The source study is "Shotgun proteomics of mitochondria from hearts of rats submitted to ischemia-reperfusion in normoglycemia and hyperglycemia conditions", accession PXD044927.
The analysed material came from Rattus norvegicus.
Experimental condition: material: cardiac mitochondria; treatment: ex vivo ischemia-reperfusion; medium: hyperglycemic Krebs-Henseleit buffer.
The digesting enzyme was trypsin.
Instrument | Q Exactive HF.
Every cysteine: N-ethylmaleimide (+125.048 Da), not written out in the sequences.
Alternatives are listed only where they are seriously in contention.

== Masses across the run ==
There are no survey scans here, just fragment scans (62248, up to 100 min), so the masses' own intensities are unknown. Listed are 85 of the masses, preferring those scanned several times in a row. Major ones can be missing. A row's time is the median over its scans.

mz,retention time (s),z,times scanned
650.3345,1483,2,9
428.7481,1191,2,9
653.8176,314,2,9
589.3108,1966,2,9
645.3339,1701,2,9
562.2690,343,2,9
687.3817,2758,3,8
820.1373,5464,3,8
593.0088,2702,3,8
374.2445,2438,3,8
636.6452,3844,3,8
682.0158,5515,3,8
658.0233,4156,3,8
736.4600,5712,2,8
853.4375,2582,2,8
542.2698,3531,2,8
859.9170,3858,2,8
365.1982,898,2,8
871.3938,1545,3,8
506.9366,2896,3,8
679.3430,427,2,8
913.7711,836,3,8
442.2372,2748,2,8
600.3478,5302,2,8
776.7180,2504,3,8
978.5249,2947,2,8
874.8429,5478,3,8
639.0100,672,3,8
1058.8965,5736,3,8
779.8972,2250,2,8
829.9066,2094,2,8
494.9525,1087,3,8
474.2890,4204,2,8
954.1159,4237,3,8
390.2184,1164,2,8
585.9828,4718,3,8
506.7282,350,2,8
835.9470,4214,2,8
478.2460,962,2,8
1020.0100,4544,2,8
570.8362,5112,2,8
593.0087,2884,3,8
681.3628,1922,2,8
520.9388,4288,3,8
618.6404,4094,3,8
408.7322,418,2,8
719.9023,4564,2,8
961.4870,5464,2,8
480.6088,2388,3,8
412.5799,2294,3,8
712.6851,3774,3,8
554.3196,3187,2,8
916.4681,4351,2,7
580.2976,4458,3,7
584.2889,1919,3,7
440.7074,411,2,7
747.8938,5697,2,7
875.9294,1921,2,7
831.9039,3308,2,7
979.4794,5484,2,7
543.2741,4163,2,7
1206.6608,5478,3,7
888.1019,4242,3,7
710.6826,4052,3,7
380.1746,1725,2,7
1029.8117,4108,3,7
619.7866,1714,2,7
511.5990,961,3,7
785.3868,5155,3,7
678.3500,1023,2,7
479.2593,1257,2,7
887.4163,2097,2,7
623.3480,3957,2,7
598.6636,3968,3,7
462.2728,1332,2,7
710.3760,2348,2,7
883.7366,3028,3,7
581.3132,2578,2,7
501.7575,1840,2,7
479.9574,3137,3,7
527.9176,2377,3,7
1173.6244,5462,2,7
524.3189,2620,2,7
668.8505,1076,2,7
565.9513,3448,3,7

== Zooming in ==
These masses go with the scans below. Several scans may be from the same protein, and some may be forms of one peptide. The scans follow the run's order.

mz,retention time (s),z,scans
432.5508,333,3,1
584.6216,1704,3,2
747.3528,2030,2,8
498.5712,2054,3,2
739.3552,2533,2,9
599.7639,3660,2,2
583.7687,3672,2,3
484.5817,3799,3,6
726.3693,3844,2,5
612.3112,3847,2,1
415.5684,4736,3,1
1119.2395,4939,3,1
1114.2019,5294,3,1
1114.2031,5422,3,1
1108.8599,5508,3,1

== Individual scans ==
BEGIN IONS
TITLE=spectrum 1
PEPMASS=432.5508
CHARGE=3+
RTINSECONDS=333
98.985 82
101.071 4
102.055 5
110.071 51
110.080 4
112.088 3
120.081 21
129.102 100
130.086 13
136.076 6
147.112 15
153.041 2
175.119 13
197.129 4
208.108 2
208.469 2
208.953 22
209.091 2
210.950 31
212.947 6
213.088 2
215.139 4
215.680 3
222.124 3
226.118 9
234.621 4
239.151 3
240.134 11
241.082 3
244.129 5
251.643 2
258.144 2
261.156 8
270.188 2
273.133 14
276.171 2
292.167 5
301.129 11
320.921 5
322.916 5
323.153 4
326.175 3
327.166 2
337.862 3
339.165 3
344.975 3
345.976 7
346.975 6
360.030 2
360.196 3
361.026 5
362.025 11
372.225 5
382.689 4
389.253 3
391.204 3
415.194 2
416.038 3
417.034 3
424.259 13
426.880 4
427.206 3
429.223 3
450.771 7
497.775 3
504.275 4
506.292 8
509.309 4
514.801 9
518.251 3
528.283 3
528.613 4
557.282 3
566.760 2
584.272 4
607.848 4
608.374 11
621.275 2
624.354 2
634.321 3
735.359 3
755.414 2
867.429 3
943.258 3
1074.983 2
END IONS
Annotated peaks:
mz,ion
147.112,y_1
261.156,y_2
389.253,y_3
504.275,y_4
326.175,y_5++
867.429,y_7
301.129,b_2
429.223,b_3
323.153,b_5++
518.251,b_8++
129.102,y_1-H2O
130.086,y_1-NH3
244.129,y_2-NH3
372.225,y_3-NH3
634.321,y_5-NH3
566.760,b_9-NH3++
273.133,a_2
426.880,parent-NH3+++
110.071,H immonium
120.081,F immonium
136.076,Y immonium
Assignment: HYKTDFDKNK - 99%
Source protein: Isocitrate dehydrogenase [NADP], mitochondrial (Idh2, P56574)

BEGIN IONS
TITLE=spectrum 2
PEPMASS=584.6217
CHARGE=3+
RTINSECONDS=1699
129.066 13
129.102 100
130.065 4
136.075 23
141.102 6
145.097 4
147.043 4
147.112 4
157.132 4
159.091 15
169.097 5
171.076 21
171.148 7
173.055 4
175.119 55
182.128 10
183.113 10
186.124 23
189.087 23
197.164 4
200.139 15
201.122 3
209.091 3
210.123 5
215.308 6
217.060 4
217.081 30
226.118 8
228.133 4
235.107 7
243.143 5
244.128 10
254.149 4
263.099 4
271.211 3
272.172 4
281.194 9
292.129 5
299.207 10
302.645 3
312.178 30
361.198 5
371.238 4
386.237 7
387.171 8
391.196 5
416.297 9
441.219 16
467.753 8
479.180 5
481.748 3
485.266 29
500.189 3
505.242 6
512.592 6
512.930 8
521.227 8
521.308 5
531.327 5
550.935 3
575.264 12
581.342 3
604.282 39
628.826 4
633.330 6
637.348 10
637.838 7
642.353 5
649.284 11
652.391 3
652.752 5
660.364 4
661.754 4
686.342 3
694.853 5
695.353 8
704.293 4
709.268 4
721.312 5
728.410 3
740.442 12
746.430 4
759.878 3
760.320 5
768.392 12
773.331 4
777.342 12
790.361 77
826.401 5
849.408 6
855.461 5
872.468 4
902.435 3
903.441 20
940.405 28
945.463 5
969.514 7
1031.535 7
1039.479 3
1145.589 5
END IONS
Annotated peaks:
mz,ion
175.119,y_1
312.178,y_2
441.219,y_3
604.282,y_4
302.645,y_4++
790.361,y_5
903.441,y_6
1031.535,y_7
1145.589,y_8
637.348,y_9++
694.853,y_10++
768.392,y_11++
512.592,y_11+++
550.935,y_12+++
217.081,b_2
479.180,b_4
721.312,b_6
849.408,b_7
481.748,b_8++
773.331,y_5-NH3
387.171,y_5-NH3++
628.826,y_9-NH3++
686.342,y_10-NH3++
759.878,y_11-NH3++
704.293,b_6-NH3
945.463,b_8-NH3
189.087,a_2
235.107,internal DF-CO
243.143,internal KN
244.128,internal DK
263.099,internal DF
371.238,internal KNK
391.196,internal FDK
505.242,internal FDKN
136.075,Y immonium
159.091,W immonium
512.930,y_11+++ M+1
695.353,y_10++ M+1
Assignment: TDFDKNKIWYEHR - 99%
Source protein: Isocitrate dehydrogenase [NADP], mitochondrial (Idh2, P56574)

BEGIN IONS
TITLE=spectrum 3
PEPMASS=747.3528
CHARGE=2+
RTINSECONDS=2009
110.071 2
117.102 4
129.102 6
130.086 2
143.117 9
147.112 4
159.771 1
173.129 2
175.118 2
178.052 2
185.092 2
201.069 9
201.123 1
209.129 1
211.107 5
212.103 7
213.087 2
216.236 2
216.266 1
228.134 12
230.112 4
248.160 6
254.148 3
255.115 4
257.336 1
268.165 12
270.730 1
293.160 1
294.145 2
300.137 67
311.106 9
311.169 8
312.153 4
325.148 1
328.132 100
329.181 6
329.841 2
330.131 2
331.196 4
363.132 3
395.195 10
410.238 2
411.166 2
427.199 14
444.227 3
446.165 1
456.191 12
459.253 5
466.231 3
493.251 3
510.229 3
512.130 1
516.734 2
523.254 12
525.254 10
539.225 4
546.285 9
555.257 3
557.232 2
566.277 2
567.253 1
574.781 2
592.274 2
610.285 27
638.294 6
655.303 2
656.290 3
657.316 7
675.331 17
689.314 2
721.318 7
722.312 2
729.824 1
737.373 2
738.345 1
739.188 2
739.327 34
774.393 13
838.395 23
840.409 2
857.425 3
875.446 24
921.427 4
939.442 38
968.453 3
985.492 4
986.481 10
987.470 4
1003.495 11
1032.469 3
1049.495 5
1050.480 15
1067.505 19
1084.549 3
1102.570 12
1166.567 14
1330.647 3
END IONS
Annotated peaks:
mz,ion
147.112,y_1
248.160,y_2
395.195,y_3
466.231,y_4
523.254,y_5
610.285,y_6
739.327,y_7
838.395,y_8
939.442,y_9
1067.505,y_10
1166.567,y_11
328.132,b_2
427.199,b_3
555.257,b_4
129.102,y_1-H2O
130.086,y_1-NH3
331.196,y_3-CH4SO
459.253,y_5-CH4SO
546.285,y_6-CH4SO
592.274,y_6-H2O
675.331,y_7-CH4SO
721.318,y_7-H2O
774.393,y_8-CH4SO
875.446,y_9-CH4SO
921.427,y_9-H2O
1003.495,y_10-CH4SO
1049.495,y_10-H2O
1050.480,y_10-NH3
525.254,y_10-H2O++
1102.570,y_11-CH4SO
574.781,y_11-H2O++
638.294,b_5-H2O
300.137,a_2
738.345,parent-H2O++
173.129,internal TV-CO
201.123,internal TV
212.103,internal QT-H2O
228.134,internal VQ
230.112,internal QT
311.169,internal VQT-H2O
329.181,internal VQT
363.132,internal SGAM(ox)
456.191,internal CVQ
Assignment: VCVQTVESGAM(ox)TK - 99%
Source protein: Isocitrate dehydrogenase [NADP], mitochondrial (Idh2, P56574)

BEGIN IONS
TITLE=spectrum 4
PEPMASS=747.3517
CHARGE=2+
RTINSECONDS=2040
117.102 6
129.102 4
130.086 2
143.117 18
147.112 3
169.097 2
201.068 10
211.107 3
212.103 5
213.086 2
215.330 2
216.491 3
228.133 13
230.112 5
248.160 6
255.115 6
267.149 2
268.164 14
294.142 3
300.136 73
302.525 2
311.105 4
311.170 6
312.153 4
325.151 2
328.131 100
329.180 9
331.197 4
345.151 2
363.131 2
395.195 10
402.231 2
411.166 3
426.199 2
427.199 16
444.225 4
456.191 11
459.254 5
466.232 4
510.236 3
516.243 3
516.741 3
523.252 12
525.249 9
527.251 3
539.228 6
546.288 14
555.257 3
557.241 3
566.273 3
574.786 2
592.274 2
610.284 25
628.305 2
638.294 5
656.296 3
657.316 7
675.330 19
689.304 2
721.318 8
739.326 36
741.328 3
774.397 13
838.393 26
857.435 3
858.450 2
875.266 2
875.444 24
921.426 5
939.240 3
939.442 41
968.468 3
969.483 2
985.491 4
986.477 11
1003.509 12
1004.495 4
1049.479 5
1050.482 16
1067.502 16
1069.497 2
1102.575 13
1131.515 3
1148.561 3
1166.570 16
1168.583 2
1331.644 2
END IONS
The same precursor as scan 3. Recurring here: scan 3's y_4, y_5, y_6, y_7, y_8, y_9, y_10 and y_11.
Annotated peaks:
mz,ion
147.112,y_1
248.160,y_2
395.195,y_3
466.232,y_4
523.252,y_5
610.284,y_6
739.326,y_7
838.393,y_8
939.442,y_9
1067.502,y_10
1166.570,y_11
328.131,b_2
427.199,b_3
555.257,b_4
129.102,y_1-H2O
130.086,y_1-NH3
331.197,y_3-CH4SO
402.231,y_4-CH4SO
459.254,y_5-CH4SO
546.288,y_6-CH4SO
592.274,y_6-H2O
675.330,y_7-CH4SO
721.318,y_7-H2O
774.397,y_8-CH4SO
875.444,y_9-CH4SO
921.426,y_9-H2O
1050.482,y_10-NH3
525.249,y_10-H2O++
1102.575,y_11-CH4SO
1148.561,y_11-H2O
574.786,y_11-H2O++
689.304,y_12-NH3++
638.294,b_5-H2O
300.136,a_2
212.103,internal QT-H2O
228.133,internal VQ
230.112,internal QT
311.170,internal VQT-H2O
329.180,internal VQT
363.131,internal SGAM(ox)
456.191,internal CVQ
Assignment: VCVQTVESGAM(ox)TK - 99%
Source protein: Isocitrate dehydrogenase [NADP], mitochondrial (Idh2, P56574)

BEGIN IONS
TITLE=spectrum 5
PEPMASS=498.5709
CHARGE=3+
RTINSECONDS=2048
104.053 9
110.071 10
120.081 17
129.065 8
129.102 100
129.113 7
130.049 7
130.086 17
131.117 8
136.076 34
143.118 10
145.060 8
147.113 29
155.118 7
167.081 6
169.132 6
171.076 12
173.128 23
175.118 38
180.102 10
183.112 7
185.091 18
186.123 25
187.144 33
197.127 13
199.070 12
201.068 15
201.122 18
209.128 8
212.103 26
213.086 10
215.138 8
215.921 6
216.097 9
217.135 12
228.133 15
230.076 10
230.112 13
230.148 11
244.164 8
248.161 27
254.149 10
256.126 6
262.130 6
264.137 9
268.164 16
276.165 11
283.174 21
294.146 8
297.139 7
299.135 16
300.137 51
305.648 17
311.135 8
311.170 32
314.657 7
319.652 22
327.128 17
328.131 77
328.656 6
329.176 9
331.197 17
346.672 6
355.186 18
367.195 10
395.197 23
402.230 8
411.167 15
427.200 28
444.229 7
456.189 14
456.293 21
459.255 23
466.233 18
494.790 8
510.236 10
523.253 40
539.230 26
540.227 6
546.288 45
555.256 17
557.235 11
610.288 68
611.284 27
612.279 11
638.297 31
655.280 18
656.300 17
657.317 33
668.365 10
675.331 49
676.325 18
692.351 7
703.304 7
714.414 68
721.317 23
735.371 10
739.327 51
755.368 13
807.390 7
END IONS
The same neutral mass as scan 3, in a different charge state. The peaks in common include that scan's b_4, y_1, y_2, y_3, y_4, y_5, y_6 and y_7.
Annotated peaks:
mz,ion
147.113,y_1
248.161,y_2
395.197,y_3
466.233,y_4
523.253,y_5
262.130,y_5++
610.288,y_6
305.648,y_6++
739.327,y_7
328.131,b_2
427.200,b_3
555.256,b_4
656.300,b_5
755.368,b_6
129.102,y_1-H2O
130.086,y_1-NH3
230.148,y_2-H2O
331.197,y_3-CH4SO
459.255,y_5-CH4SO
546.288,y_6-CH4SO
675.331,y_7-CH4SO
721.317,y_7-H2O
638.297,b_5-H2O
300.137,a_2
216.097,internal SGA
456.189,internal CVQ
557.235,internal CVQT
104.053,M immonium
Assignment: VCVQTVESGAM(ox)TK - 99%
Source protein: Isocitrate dehydrogenase [NADP], mitochondrial (Idh2, P56574)

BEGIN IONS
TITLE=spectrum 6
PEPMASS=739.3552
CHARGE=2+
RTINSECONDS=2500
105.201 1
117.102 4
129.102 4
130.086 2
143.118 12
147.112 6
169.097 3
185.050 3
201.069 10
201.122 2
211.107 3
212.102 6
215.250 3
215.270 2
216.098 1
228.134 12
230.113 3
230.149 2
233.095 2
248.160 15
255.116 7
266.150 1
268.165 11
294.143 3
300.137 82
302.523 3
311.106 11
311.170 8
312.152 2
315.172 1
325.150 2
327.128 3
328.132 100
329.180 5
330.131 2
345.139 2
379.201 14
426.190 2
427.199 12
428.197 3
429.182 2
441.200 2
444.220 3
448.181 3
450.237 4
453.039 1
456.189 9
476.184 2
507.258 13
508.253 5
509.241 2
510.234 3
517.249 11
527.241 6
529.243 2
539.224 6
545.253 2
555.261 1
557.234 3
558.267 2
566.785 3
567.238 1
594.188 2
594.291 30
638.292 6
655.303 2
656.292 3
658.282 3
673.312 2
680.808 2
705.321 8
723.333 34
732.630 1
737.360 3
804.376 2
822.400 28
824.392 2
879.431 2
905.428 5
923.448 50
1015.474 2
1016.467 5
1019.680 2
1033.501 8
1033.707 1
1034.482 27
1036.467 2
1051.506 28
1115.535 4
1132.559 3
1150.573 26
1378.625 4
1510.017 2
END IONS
Relative to scan 4, this peptide measures about 15.99 Da lighter. Recurring here: scan 4's b_2, b_3, b_4, y_1 and y_2. Shifted by that mass: scan 4's y_3 to 379.201, y_4 to 450.237, y_5 to 507.258, y_6 to 594.291, y_7 to 723.333.
Annotated peaks:
mz,ion
147.112,y_1
248.160,y_2
379.201,y_3
450.237,y_4
507.258,y_5
594.291,y_6
723.333,y_7
822.400,y_8
923.448,y_9
1051.506,y_10
1150.573,y_11
1378.625,y_12
328.132,b_2
427.199,b_3
555.261,b_4
129.102,y_1-H2O
130.086,y_1-NH3
230.149,y_2-H2O
705.321,y_7-H2O
1033.501,y_10-H2O
1034.482,y_10-NH3
517.249,y_10-H2O++
1132.559,y_11-H2O
566.785,y_11-H2O++
680.808,y_12-H2O++
638.292,b_5-H2O
737.360,b_6-H2O
300.137,a_2
201.122,internal TV
212.102,internal QT-H2O
216.098,internal SGA
228.134,internal VQ
230.113,internal QT
233.095,internal MT
311.170,internal VQT-H2O
329.180,internal VQT
345.139,internal ESGA
456.189,internal CVQ
557.234,internal CVQT
Assignment: VCVQTVESGAMTK - 99%
Source protein: Isocitrate dehydrogenase [NADP], mitochondrial (Idh2, P56574)

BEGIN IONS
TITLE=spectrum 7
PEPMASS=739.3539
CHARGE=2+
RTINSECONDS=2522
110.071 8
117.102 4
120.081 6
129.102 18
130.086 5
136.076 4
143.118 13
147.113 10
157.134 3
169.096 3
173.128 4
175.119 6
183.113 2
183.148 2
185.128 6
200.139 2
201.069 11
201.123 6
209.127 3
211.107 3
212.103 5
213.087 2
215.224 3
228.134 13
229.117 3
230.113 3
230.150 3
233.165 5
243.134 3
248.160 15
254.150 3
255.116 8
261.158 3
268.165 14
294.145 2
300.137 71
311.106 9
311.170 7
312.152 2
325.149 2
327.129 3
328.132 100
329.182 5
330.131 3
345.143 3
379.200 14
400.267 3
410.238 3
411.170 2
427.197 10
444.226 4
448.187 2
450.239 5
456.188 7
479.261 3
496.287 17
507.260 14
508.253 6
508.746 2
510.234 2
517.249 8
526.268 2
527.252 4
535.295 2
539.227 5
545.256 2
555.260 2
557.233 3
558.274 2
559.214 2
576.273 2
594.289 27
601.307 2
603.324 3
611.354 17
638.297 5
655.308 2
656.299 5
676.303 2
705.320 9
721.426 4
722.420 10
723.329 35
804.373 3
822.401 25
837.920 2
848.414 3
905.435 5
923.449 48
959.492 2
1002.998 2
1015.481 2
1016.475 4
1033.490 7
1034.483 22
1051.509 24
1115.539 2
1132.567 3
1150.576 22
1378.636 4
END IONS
Same precursor as scan 6 and at about the same time. Recurring here: scan 6's y_5, y_6, y_7, y_8, y_9, y_10, y_11 and y_12.
Annotated peaks:
mz,ion
147.113,y_1
248.160,y_2
379.200,y_3
450.239,y_4
507.260,y_5
594.289,y_6
723.329,y_7
822.401,y_8
923.449,y_9
1051.509,y_10
1150.576,y_11
1378.636,y_12
328.132,b_2
427.197,b_3
555.260,b_4
656.299,b_5
129.102,y_1-H2O
130.086,y_1-NH3
230.150,y_2-H2O
576.273,y_6-H2O
705.320,y_7-H2O
905.435,y_9-H2O
1033.490,y_10-H2O
1034.483,y_10-NH3
517.249,y_10-H2O++
1132.567,y_11-H2O
638.297,b_5-H2O
300.137,a_2
173.128,internal TV-CO
183.113,internal TV-H2O
200.139,internal VQ-CO
201.123,internal TV
211.107,internal VE-H2O
212.103,internal QT-H2O
228.134,internal VQ
229.117,internal VE
230.113,internal QT
311.170,internal VQT-H2O
329.182,internal VQT
345.143,internal ESGA
456.188,internal CVQ
Assignment: VCVQTVESGAMTK - 99%
Source protein: Isocitrate dehydrogenase [NADP], mitochondrial (Idh2, P56574)

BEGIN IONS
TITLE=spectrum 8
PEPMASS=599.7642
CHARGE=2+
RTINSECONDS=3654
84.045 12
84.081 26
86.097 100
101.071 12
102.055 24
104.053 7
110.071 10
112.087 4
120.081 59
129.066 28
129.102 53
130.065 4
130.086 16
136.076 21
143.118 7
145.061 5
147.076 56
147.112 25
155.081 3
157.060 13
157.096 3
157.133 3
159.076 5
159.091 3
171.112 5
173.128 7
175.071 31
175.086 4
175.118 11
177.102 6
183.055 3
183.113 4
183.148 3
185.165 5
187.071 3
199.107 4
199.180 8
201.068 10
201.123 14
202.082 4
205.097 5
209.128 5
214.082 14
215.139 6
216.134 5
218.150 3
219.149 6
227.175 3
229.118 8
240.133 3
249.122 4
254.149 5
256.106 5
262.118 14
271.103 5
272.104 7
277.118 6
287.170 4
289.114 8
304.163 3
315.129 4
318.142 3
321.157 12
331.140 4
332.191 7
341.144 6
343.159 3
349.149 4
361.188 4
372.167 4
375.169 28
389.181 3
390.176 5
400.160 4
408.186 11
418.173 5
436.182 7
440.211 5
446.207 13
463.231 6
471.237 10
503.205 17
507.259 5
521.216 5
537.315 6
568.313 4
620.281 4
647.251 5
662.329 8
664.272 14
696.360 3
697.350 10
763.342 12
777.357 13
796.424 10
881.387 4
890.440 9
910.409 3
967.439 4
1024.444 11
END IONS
Annotated peaks:
mz,ion
147.112,y_1
375.169,y_2
446.207,y_3
664.272,y_4
763.342,y_5
910.409,y_6
967.439,y_7
1024.444,y_8
175.071,b_2
289.114,b_4
436.182,b_5
129.102,y_1-H2O
130.086,y_1-NH3
647.251,y_4-NH3
157.060,b_2-H2O
214.082,b_3-H2O
271.103,b_4-H2O
418.173,b_5-H2O
147.076,a_2
408.186,a_5
202.082,internal SGG
262.118,internal GGF
304.163,internal GFV
349.149,internal SGGF
361.188,internal GGFV
389.181,internal VW(diox)A
84.081,K-NH3 immonium
120.081,F immonium
159.091,W immonium
Assignment: SSGGFVW(diox)ACK - 90%
Source protein: Isocitrate dehydrogenase [NADP], mitochondrial (Idh2, P56574)

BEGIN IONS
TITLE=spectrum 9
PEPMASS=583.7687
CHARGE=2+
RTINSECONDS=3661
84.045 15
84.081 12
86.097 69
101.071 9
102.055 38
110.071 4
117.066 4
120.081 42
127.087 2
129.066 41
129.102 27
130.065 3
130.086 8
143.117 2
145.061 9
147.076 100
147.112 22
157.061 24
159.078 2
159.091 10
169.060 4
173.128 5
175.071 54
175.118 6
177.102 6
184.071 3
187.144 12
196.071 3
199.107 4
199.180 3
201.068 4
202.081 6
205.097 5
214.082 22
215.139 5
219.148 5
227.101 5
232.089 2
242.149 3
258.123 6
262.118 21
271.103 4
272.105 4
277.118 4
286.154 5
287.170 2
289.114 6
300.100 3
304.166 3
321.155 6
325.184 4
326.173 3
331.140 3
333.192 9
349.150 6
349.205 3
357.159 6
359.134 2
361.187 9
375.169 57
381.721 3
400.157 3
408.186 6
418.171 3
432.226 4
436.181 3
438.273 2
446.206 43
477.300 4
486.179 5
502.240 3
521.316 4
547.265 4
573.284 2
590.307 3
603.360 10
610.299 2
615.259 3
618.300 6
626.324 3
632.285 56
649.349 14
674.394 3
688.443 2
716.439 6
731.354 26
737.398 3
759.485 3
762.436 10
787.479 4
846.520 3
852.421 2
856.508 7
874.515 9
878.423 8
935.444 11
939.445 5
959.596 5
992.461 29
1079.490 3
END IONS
Against scan 8, the neutral mass is about 31.99 Da lighter. Recurring here: that scan's b_2, b_4, b_5, y_1, y_2 and y_3. Moved by the same mass: scan 8's y_4 to 632.285, y_5 to 731.354, y_6 to 878.423, y_7 to 935.444, y_8 to 992.461.
Annotated peaks:
mz,ion
147.112,y_1
375.169,y_2
446.206,y_3
632.285,y_4
731.354,y_5
878.423,y_6
935.444,y_7
992.461,y_8
1079.490,y_9
175.071,b_2
232.089,b_3
289.114,b_4
436.181,b_5
129.102,y_1-H2O
130.086,y_1-NH3
357.159,y_2-H2O
615.259,y_4-NH3
157.061,b_2-H2O
214.082,b_3-H2O
271.103,b_4-H2O
418.171,b_5-H2O
147.076,a_2
408.186,a_5
117.066,internal SG-CO
145.061,internal SG
177.102,internal GF-CO
184.071,internal SGG-H2O
202.081,internal SGG
205.097,internal GF
258.123,internal WA
262.118,internal GGF
272.105,internal AC-CO
286.154,internal VW
300.100,internal AC
304.166,internal GFV
349.150,internal SGGF
361.187,internal GGFV
486.179,internal WAC
84.081,K-NH3 immonium
120.081,F immonium
159.091,W immonium
Assignment: SSGGFVWACK - 99%
Source protein: Isocitrate dehydrogenase [NADP], mitochondrial (Idh2, P56574)

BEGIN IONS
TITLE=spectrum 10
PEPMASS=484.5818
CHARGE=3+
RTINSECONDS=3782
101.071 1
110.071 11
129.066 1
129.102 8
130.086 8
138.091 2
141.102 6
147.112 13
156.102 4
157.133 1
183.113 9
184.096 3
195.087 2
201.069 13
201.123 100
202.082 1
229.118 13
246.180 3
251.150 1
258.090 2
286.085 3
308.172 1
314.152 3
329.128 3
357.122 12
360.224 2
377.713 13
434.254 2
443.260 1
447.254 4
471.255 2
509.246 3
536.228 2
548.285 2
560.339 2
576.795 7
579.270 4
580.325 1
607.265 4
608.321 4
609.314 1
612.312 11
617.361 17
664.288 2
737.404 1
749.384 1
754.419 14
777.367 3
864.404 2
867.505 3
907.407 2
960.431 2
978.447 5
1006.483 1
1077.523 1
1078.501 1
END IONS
Annotated peaks:
mz,ion
147.112,y_1
246.180,y_2
360.224,y_3
447.254,y_4
560.339,y_5
617.361,y_6
754.419,y_7
377.713,y_7++
867.505,y_8
434.254,y_8++
548.285,y_9++
576.795,y_10++
612.312,y_11++
229.118,b_2
129.102,y_1-H2O
130.086,y_1-NH3
201.123,a_2
101.071,internal AG-CO
129.066,internal AG
195.087,internal HG
202.082,internal SN
251.150,internal IH
258.090,internal GC-CO
286.085,internal GC
308.172,internal IHG
357.122,internal AGC
536.228,internal GCIH
110.071,H immonium
Assignment: DLAGCIHGLSNVK - 99%
Source protein: Isocitrate dehydrogenase [NADP], mitochondrial (Idh2, P56574)

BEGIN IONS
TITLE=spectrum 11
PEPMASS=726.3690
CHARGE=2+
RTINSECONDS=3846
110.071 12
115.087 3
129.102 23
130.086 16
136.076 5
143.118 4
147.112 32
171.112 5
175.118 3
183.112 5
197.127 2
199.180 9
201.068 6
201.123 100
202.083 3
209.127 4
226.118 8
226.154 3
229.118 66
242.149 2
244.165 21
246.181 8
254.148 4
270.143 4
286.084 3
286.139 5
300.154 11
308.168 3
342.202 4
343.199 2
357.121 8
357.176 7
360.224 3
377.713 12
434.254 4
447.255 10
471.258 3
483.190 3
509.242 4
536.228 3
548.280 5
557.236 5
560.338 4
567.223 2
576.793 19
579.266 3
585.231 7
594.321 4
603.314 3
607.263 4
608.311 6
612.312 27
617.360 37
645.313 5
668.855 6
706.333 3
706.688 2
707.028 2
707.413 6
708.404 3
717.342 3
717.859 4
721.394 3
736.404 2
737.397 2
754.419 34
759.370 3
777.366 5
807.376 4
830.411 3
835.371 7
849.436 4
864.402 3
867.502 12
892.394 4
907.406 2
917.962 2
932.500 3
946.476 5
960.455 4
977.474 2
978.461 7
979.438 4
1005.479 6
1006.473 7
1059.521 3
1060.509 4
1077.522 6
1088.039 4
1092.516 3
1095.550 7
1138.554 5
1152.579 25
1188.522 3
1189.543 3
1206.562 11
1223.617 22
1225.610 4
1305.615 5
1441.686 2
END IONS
The same neutral mass as scan 10, at another charge. Shared peaks include that scan's y_6, y_7, y_7++, y_8, y_8++, y_9++, y_10++ and y_11++.
Annotated peaks:
mz,ion
147.112,y_1
246.181,y_2
360.224,y_3
447.255,y_4
560.338,y_5
617.360,y_6
754.419,y_7
377.713,y_7++
867.502,y_8
434.254,y_8++
1095.550,y_9
548.280,y_9++
1152.579,y_10
576.793,y_10++
1223.617,y_11
612.312,y_11++
668.855,y_12++
229.118,b_2
300.154,b_3
357.176,b_4
585.231,b_5
835.371,b_7
892.394,b_8
1005.479,b_9
1092.516,b_10
1206.562,b_11
1305.615,b_12
129.102,y_1-H2O
130.086,y_1-NH3
343.199,y_3-NH3
736.404,y_7-H2O
737.397,y_7-NH3
567.223,b_5-H2O
201.123,a_2
557.236,a_5
807.376,a_7
864.402,a_8
717.859,parent-NH3++
143.118,internal GL-CO
171.112,internal GL
202.083,internal SN
242.149,internal LAG
286.084,internal GC
308.168,internal IHG
357.121,internal AGC
536.228,internal GCIH
110.071,H immonium
Assignment: DLAGCIHGLSNVK - 99%
Source protein: Isocitrate dehydrogenase [NADP], mitochondrial (Idh2, P56574)

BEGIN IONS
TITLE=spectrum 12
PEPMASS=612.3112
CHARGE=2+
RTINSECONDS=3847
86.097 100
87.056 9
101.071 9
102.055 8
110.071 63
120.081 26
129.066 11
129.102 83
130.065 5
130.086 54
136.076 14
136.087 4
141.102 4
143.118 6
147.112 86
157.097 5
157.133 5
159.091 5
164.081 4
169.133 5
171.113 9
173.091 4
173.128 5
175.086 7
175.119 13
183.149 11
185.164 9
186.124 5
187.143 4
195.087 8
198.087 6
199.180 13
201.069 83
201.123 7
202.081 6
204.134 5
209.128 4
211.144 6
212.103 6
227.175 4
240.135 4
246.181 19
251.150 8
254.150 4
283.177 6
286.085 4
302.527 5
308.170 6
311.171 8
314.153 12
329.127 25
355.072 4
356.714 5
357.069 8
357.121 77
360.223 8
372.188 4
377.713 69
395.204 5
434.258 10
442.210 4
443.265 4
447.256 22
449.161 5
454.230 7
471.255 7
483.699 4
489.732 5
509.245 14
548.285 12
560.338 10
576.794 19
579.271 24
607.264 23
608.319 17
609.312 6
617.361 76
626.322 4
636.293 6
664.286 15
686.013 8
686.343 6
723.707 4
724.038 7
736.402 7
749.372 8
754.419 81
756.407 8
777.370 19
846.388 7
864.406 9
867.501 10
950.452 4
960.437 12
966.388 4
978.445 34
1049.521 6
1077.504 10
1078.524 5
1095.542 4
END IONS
Against scan 11, this peptide measures about 228.12 Da lighter. Shared peaks include scan 11's y_5, y_6, y_7, y_7++, y_8, y_8++, y_9++ and y_10++. Moved by the same mass: that scan's b_4 to 129.066 (b_2 here), b_5 to 357.121 (b_3 here), b_7 to 607.264 (b_5 here), b_8 to 664.286 (b_6 here), b_9 to 777.370 (b_7 here).
Annotated peaks:
mz,ion
147.112,y_1
246.181,y_2
360.223,y_3
447.256,y_4
560.338,y_5
617.361,y_6
754.419,y_7
377.713,y_7++
867.501,y_8
434.258,y_8++
548.285,y_9++
576.794,y_10++
129.066,b_2
357.121,b_3
607.264,b_5
664.286,b_6
777.370,b_7
864.406,b_8
978.445,b_9
1077.504,b_10
129.102,y_1-H2O
130.086,y_1-NH3
736.402,y_7-H2O
1078.524,y_9-NH3
846.388,b_8-H2O
960.437,b_9-H2O
101.071,a_2
329.127,a_3
579.271,a_5
636.293,a_6
749.372,a_7
950.452,a_9
1049.521,a_10
143.118,internal GL-CO
171.113,internal GL
173.128,internal LS-CO
195.087,internal HG
201.123,internal LS
202.081,internal SN
251.150,internal IH
286.085,internal GC
308.170,internal IHG
372.188,internal GLSN
395.204,internal HGLS
86.097,L/I immonium
87.056,N immonium
110.071,H immonium
Assignment: AGCIHGLSNVK - 99%
Source protein: Isocitrate dehydrogenase [NADP], mitochondrial (Idh2, P56574)

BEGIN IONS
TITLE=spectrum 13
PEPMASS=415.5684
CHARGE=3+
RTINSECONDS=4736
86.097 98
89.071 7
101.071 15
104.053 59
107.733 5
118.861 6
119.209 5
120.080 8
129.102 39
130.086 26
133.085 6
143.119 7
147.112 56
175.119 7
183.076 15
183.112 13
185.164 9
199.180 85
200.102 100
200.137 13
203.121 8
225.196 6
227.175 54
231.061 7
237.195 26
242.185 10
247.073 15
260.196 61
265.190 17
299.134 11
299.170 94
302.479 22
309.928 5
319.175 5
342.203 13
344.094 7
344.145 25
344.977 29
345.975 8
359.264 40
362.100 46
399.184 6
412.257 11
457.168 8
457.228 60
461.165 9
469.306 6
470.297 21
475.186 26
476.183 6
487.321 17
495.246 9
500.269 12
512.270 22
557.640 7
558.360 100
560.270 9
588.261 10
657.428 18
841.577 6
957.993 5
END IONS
Annotated peaks:
mz,ion
147.112,y_1
260.196,y_2
359.264,y_3
487.321,y_4
558.360,y_5
657.428,y_6
227.175,b_2
342.203,b_3
457.228,b_4
129.102,y_1-H2O
130.086,y_1-NH3
242.185,y_2-H2O
470.297,y_4-NH3
199.180,a_2
200.102,internal AQ
231.061,internal DD
247.073,internal DM
299.170,internal VAQ
344.145,internal IDD
362.100,internal DDM
412.257,internal AQVL
461.165,internal DDMV
475.186,internal IDDM
86.097,L/I immonium
101.071,Q immonium
104.053,M immonium
Assignment: LIDDMVAQVLK - 99%
Source protein: Isocitrate dehydrogenase [NADP], mitochondrial (Idh2, P56574)

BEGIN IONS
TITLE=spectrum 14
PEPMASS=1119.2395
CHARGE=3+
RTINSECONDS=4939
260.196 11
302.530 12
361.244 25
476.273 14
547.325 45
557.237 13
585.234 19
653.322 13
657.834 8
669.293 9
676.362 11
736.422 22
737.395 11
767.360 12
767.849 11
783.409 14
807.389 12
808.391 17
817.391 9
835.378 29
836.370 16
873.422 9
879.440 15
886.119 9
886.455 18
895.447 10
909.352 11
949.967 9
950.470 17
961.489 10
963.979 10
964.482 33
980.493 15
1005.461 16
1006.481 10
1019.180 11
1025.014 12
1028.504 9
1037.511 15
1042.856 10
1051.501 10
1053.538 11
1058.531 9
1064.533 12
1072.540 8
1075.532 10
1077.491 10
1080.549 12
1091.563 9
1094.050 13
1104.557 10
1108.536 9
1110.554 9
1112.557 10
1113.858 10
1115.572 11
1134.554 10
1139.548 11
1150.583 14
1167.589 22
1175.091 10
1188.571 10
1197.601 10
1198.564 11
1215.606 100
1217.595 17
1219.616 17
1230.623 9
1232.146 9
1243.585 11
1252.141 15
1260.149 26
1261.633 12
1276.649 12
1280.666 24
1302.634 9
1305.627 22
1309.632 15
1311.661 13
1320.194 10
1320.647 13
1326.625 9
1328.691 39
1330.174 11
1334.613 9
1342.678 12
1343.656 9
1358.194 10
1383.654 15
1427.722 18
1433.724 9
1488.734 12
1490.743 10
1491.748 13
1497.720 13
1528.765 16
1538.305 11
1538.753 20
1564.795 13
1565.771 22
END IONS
Annotated peaks:
mz,ion
260.196,y_2
361.244,y_3
476.273,y_4
736.422,y_6
1053.538,y_9
1167.589,y_10
1280.666,y_11
1427.722,y_12
1564.795,y_13
1175.091,y_20++
1260.149,y_22++
1328.691,y_23++
585.234,b_5
835.378,b_7
1305.627,b_12
653.322,b_12++
1433.724,b_13
895.447,b_16++
963.979,b_17++
1037.511,b_18++
1094.050,b_19++
1252.141,b_22++
1309.632,b_23++
1320.194,y_23-NH3++
1490.743,y_25-NH3++
886.455,b_16-H2O++
1028.504,b_18-H2O++
1488.734,b_26-NH3++
1538.753,b_27-H2O++
557.237,a_5
1112.557,parent-H2O+++
964.482,b_17++ M+1
Assignment: DLAGCIHGLSNVKLNEHFLNTTDFLDTIK selected as M+2 - 99%
Source protein: Isocitrate dehydrogenase [NADP], mitochondrial (Idh2, P56574)

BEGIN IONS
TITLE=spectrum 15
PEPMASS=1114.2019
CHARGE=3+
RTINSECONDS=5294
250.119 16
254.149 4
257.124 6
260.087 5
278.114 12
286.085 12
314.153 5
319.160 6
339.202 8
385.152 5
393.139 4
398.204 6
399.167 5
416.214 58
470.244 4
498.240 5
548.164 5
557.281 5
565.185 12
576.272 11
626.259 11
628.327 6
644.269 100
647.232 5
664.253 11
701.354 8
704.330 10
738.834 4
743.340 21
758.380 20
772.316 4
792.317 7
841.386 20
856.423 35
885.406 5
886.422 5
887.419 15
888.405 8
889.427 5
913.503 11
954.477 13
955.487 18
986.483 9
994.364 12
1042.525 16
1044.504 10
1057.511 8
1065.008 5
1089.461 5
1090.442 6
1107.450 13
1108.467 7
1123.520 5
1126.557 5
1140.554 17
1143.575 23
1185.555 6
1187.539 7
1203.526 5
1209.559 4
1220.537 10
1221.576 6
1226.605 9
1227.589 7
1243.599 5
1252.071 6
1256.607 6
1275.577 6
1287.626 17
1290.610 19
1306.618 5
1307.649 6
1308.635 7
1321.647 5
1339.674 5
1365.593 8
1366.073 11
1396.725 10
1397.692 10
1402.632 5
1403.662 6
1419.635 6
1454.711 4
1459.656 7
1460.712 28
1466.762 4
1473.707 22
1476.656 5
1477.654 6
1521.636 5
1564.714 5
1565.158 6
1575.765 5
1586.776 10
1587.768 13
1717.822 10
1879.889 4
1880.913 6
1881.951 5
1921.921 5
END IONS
Annotated peaks:
mz,ion
319.160,y_3
416.214,y_4
644.269,y_5
743.340,y_6
856.423,y_7
955.487,y_8
1042.525,y_9
1143.575,y_10
1290.610,y_11
1460.712,y_13
1717.822,y_16
1921.921,y_18
278.114,b_2
393.139,b_3
565.185,b_5
664.253,b_6
792.317,b_7
994.364,b_9
1107.450,b_10
1220.537,b_11
1419.635,b_13
1476.656,b_14
398.204,y_4-H2O
626.259,y_5-H2O
1126.557,y_10-NH3
1226.605,y_11-CH4SO
548.164,b_5-NH3
647.232,b_6-NH3
1089.461,b_10-H2O
1090.442,b_10-NH3
1203.526,b_11-NH3
1402.632,b_13-NH3
1459.656,b_14-NH3
250.119,a_2
257.124,internal AQG
1477.654,b_14 M+1
Assignment: NYDGDVQSDILAQGFGSLGLM(ox)TSVLVCPDGK - 90%
Source protein: Isocitrate dehydrogenase [NADP], mitochondrial (Idh2, P56574)

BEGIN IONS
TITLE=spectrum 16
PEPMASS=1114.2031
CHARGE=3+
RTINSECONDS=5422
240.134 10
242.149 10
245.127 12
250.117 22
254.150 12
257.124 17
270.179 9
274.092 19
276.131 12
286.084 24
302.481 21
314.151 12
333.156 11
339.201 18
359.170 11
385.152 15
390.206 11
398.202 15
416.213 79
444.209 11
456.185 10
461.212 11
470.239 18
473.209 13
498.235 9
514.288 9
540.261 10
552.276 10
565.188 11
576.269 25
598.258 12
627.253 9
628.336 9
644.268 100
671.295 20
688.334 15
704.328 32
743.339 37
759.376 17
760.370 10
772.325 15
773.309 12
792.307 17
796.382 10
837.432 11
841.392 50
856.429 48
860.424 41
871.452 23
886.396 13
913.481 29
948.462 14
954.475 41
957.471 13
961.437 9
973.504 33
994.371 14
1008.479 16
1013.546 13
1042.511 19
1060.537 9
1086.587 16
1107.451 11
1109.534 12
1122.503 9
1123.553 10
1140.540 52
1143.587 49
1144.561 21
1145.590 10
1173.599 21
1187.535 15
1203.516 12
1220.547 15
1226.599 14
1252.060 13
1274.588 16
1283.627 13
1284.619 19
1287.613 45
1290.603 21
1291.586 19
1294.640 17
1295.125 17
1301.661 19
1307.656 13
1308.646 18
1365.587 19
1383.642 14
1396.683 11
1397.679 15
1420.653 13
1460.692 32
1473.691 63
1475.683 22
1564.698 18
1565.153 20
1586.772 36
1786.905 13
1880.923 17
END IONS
Same precursor as scan 15, but 2 min later. The peaks in common include that scan's y_4, y_5, y_6, y_7, y_9, y_10, y_11 and y_13.
Annotated peaks:
mz,ion
416.213,y_4
644.268,y_5
743.339,y_6
856.429,y_7
1042.511,y_9
1143.587,y_10
1290.603,y_11
1460.692,y_13
565.188,b_5
792.307,b_7
994.371,b_9
1107.451,b_10
1220.547,b_11
1291.586,b_12
398.202,y_4-H2O
627.253,y_5-NH3
1226.599,y_11-CH4SO
1203.516,b_11-NH3
250.117,a_2
257.124,internal AQG
333.156,internal QGF
444.209,internal QSDI
Assignment: NYDGDVQSDILAQGFGSLGLM(ox)TSVLVCPDGK - 90%
Source protein: Isocitrate dehydrogenase [NADP], mitochondrial (Idh2, P56574)

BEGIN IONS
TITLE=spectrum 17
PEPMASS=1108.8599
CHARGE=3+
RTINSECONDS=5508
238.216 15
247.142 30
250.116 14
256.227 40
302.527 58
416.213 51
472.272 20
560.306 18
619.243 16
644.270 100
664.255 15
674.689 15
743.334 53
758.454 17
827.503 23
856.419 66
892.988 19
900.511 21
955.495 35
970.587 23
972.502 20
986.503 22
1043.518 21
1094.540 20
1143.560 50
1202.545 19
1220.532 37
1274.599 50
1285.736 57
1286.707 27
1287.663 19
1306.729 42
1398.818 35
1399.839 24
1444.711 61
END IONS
Compared with scan 15, the neutral mass is about 16.03 Da lighter. Shared peaks include that scan's b_6, b_11, y_4, y_5, y_6, y_7, y_8 and y_10. Moved by the same mass: that scan's y_11 to 1274.599, y_13 to 1444.711.
Annotated peaks:
mz,ion
416.213,y_4
644.270,y_5
743.334,y_6
856.419,y_7
955.495,y_8
1143.560,y_10
1274.599,y_11
1444.711,y_13
664.255,b_6
1220.532,b_11
1202.545,b_11-H2O
250.116,a_2
Assignment: NYDGDVQSDILAQGFGSLGLMTSVLVCPDGK - 90%
Source protein: Isocitrate dehydrogenase [NADP], mitochondrial (Idh2, P56574)

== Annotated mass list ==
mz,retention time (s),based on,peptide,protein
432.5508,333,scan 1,HYKTDFDKNK,Idh2
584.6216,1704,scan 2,TDFDKNKIWYEHR,Idh2
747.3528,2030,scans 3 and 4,VCVQTVESGAM(ox)TK,Idh2
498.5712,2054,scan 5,VCVQTVESGAM(ox)TK,Idh2
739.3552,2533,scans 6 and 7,VCVQTVESGAMTK,Idh2
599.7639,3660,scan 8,SSGGFVW(diox)ACK,Idh2
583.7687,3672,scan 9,SSGGFVWACK,Idh2
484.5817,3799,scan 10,DLAGCIHGLSNVK,Idh2
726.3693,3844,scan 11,DLAGCIHGLSNVK,Idh2
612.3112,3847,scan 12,AGCIHGLSNVK,Idh2
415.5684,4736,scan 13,LIDDMVAQVLK,Idh2
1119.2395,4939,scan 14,DLAGCIHGLSNVKLNEHFLNTTDFLDTIK selected as M+2,Idh2
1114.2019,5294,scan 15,NYDGDVQSDILAQGFGSLGLM(ox)TSVLVCPDGK,Idh2
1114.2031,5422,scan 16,NYDGDVQSDILAQGFGSLGLM(ox)TSVLVCPDGK,Idh2
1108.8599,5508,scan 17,NYDGDVQSDILAQGFGSLGLMTSVLVCPDGK,Idh2

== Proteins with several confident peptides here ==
- Scans 1, 2, 3, 4, 5, 6, 7, 8, 9, 10, 11, 12, 13, 14, 15, 16 and 17: 9 peptides of Isocitrate dehydrogenase [NADP], mitochondrial (Idh2, P56574). These scans cover residues 273-340 and 401-442 of its 452 residues.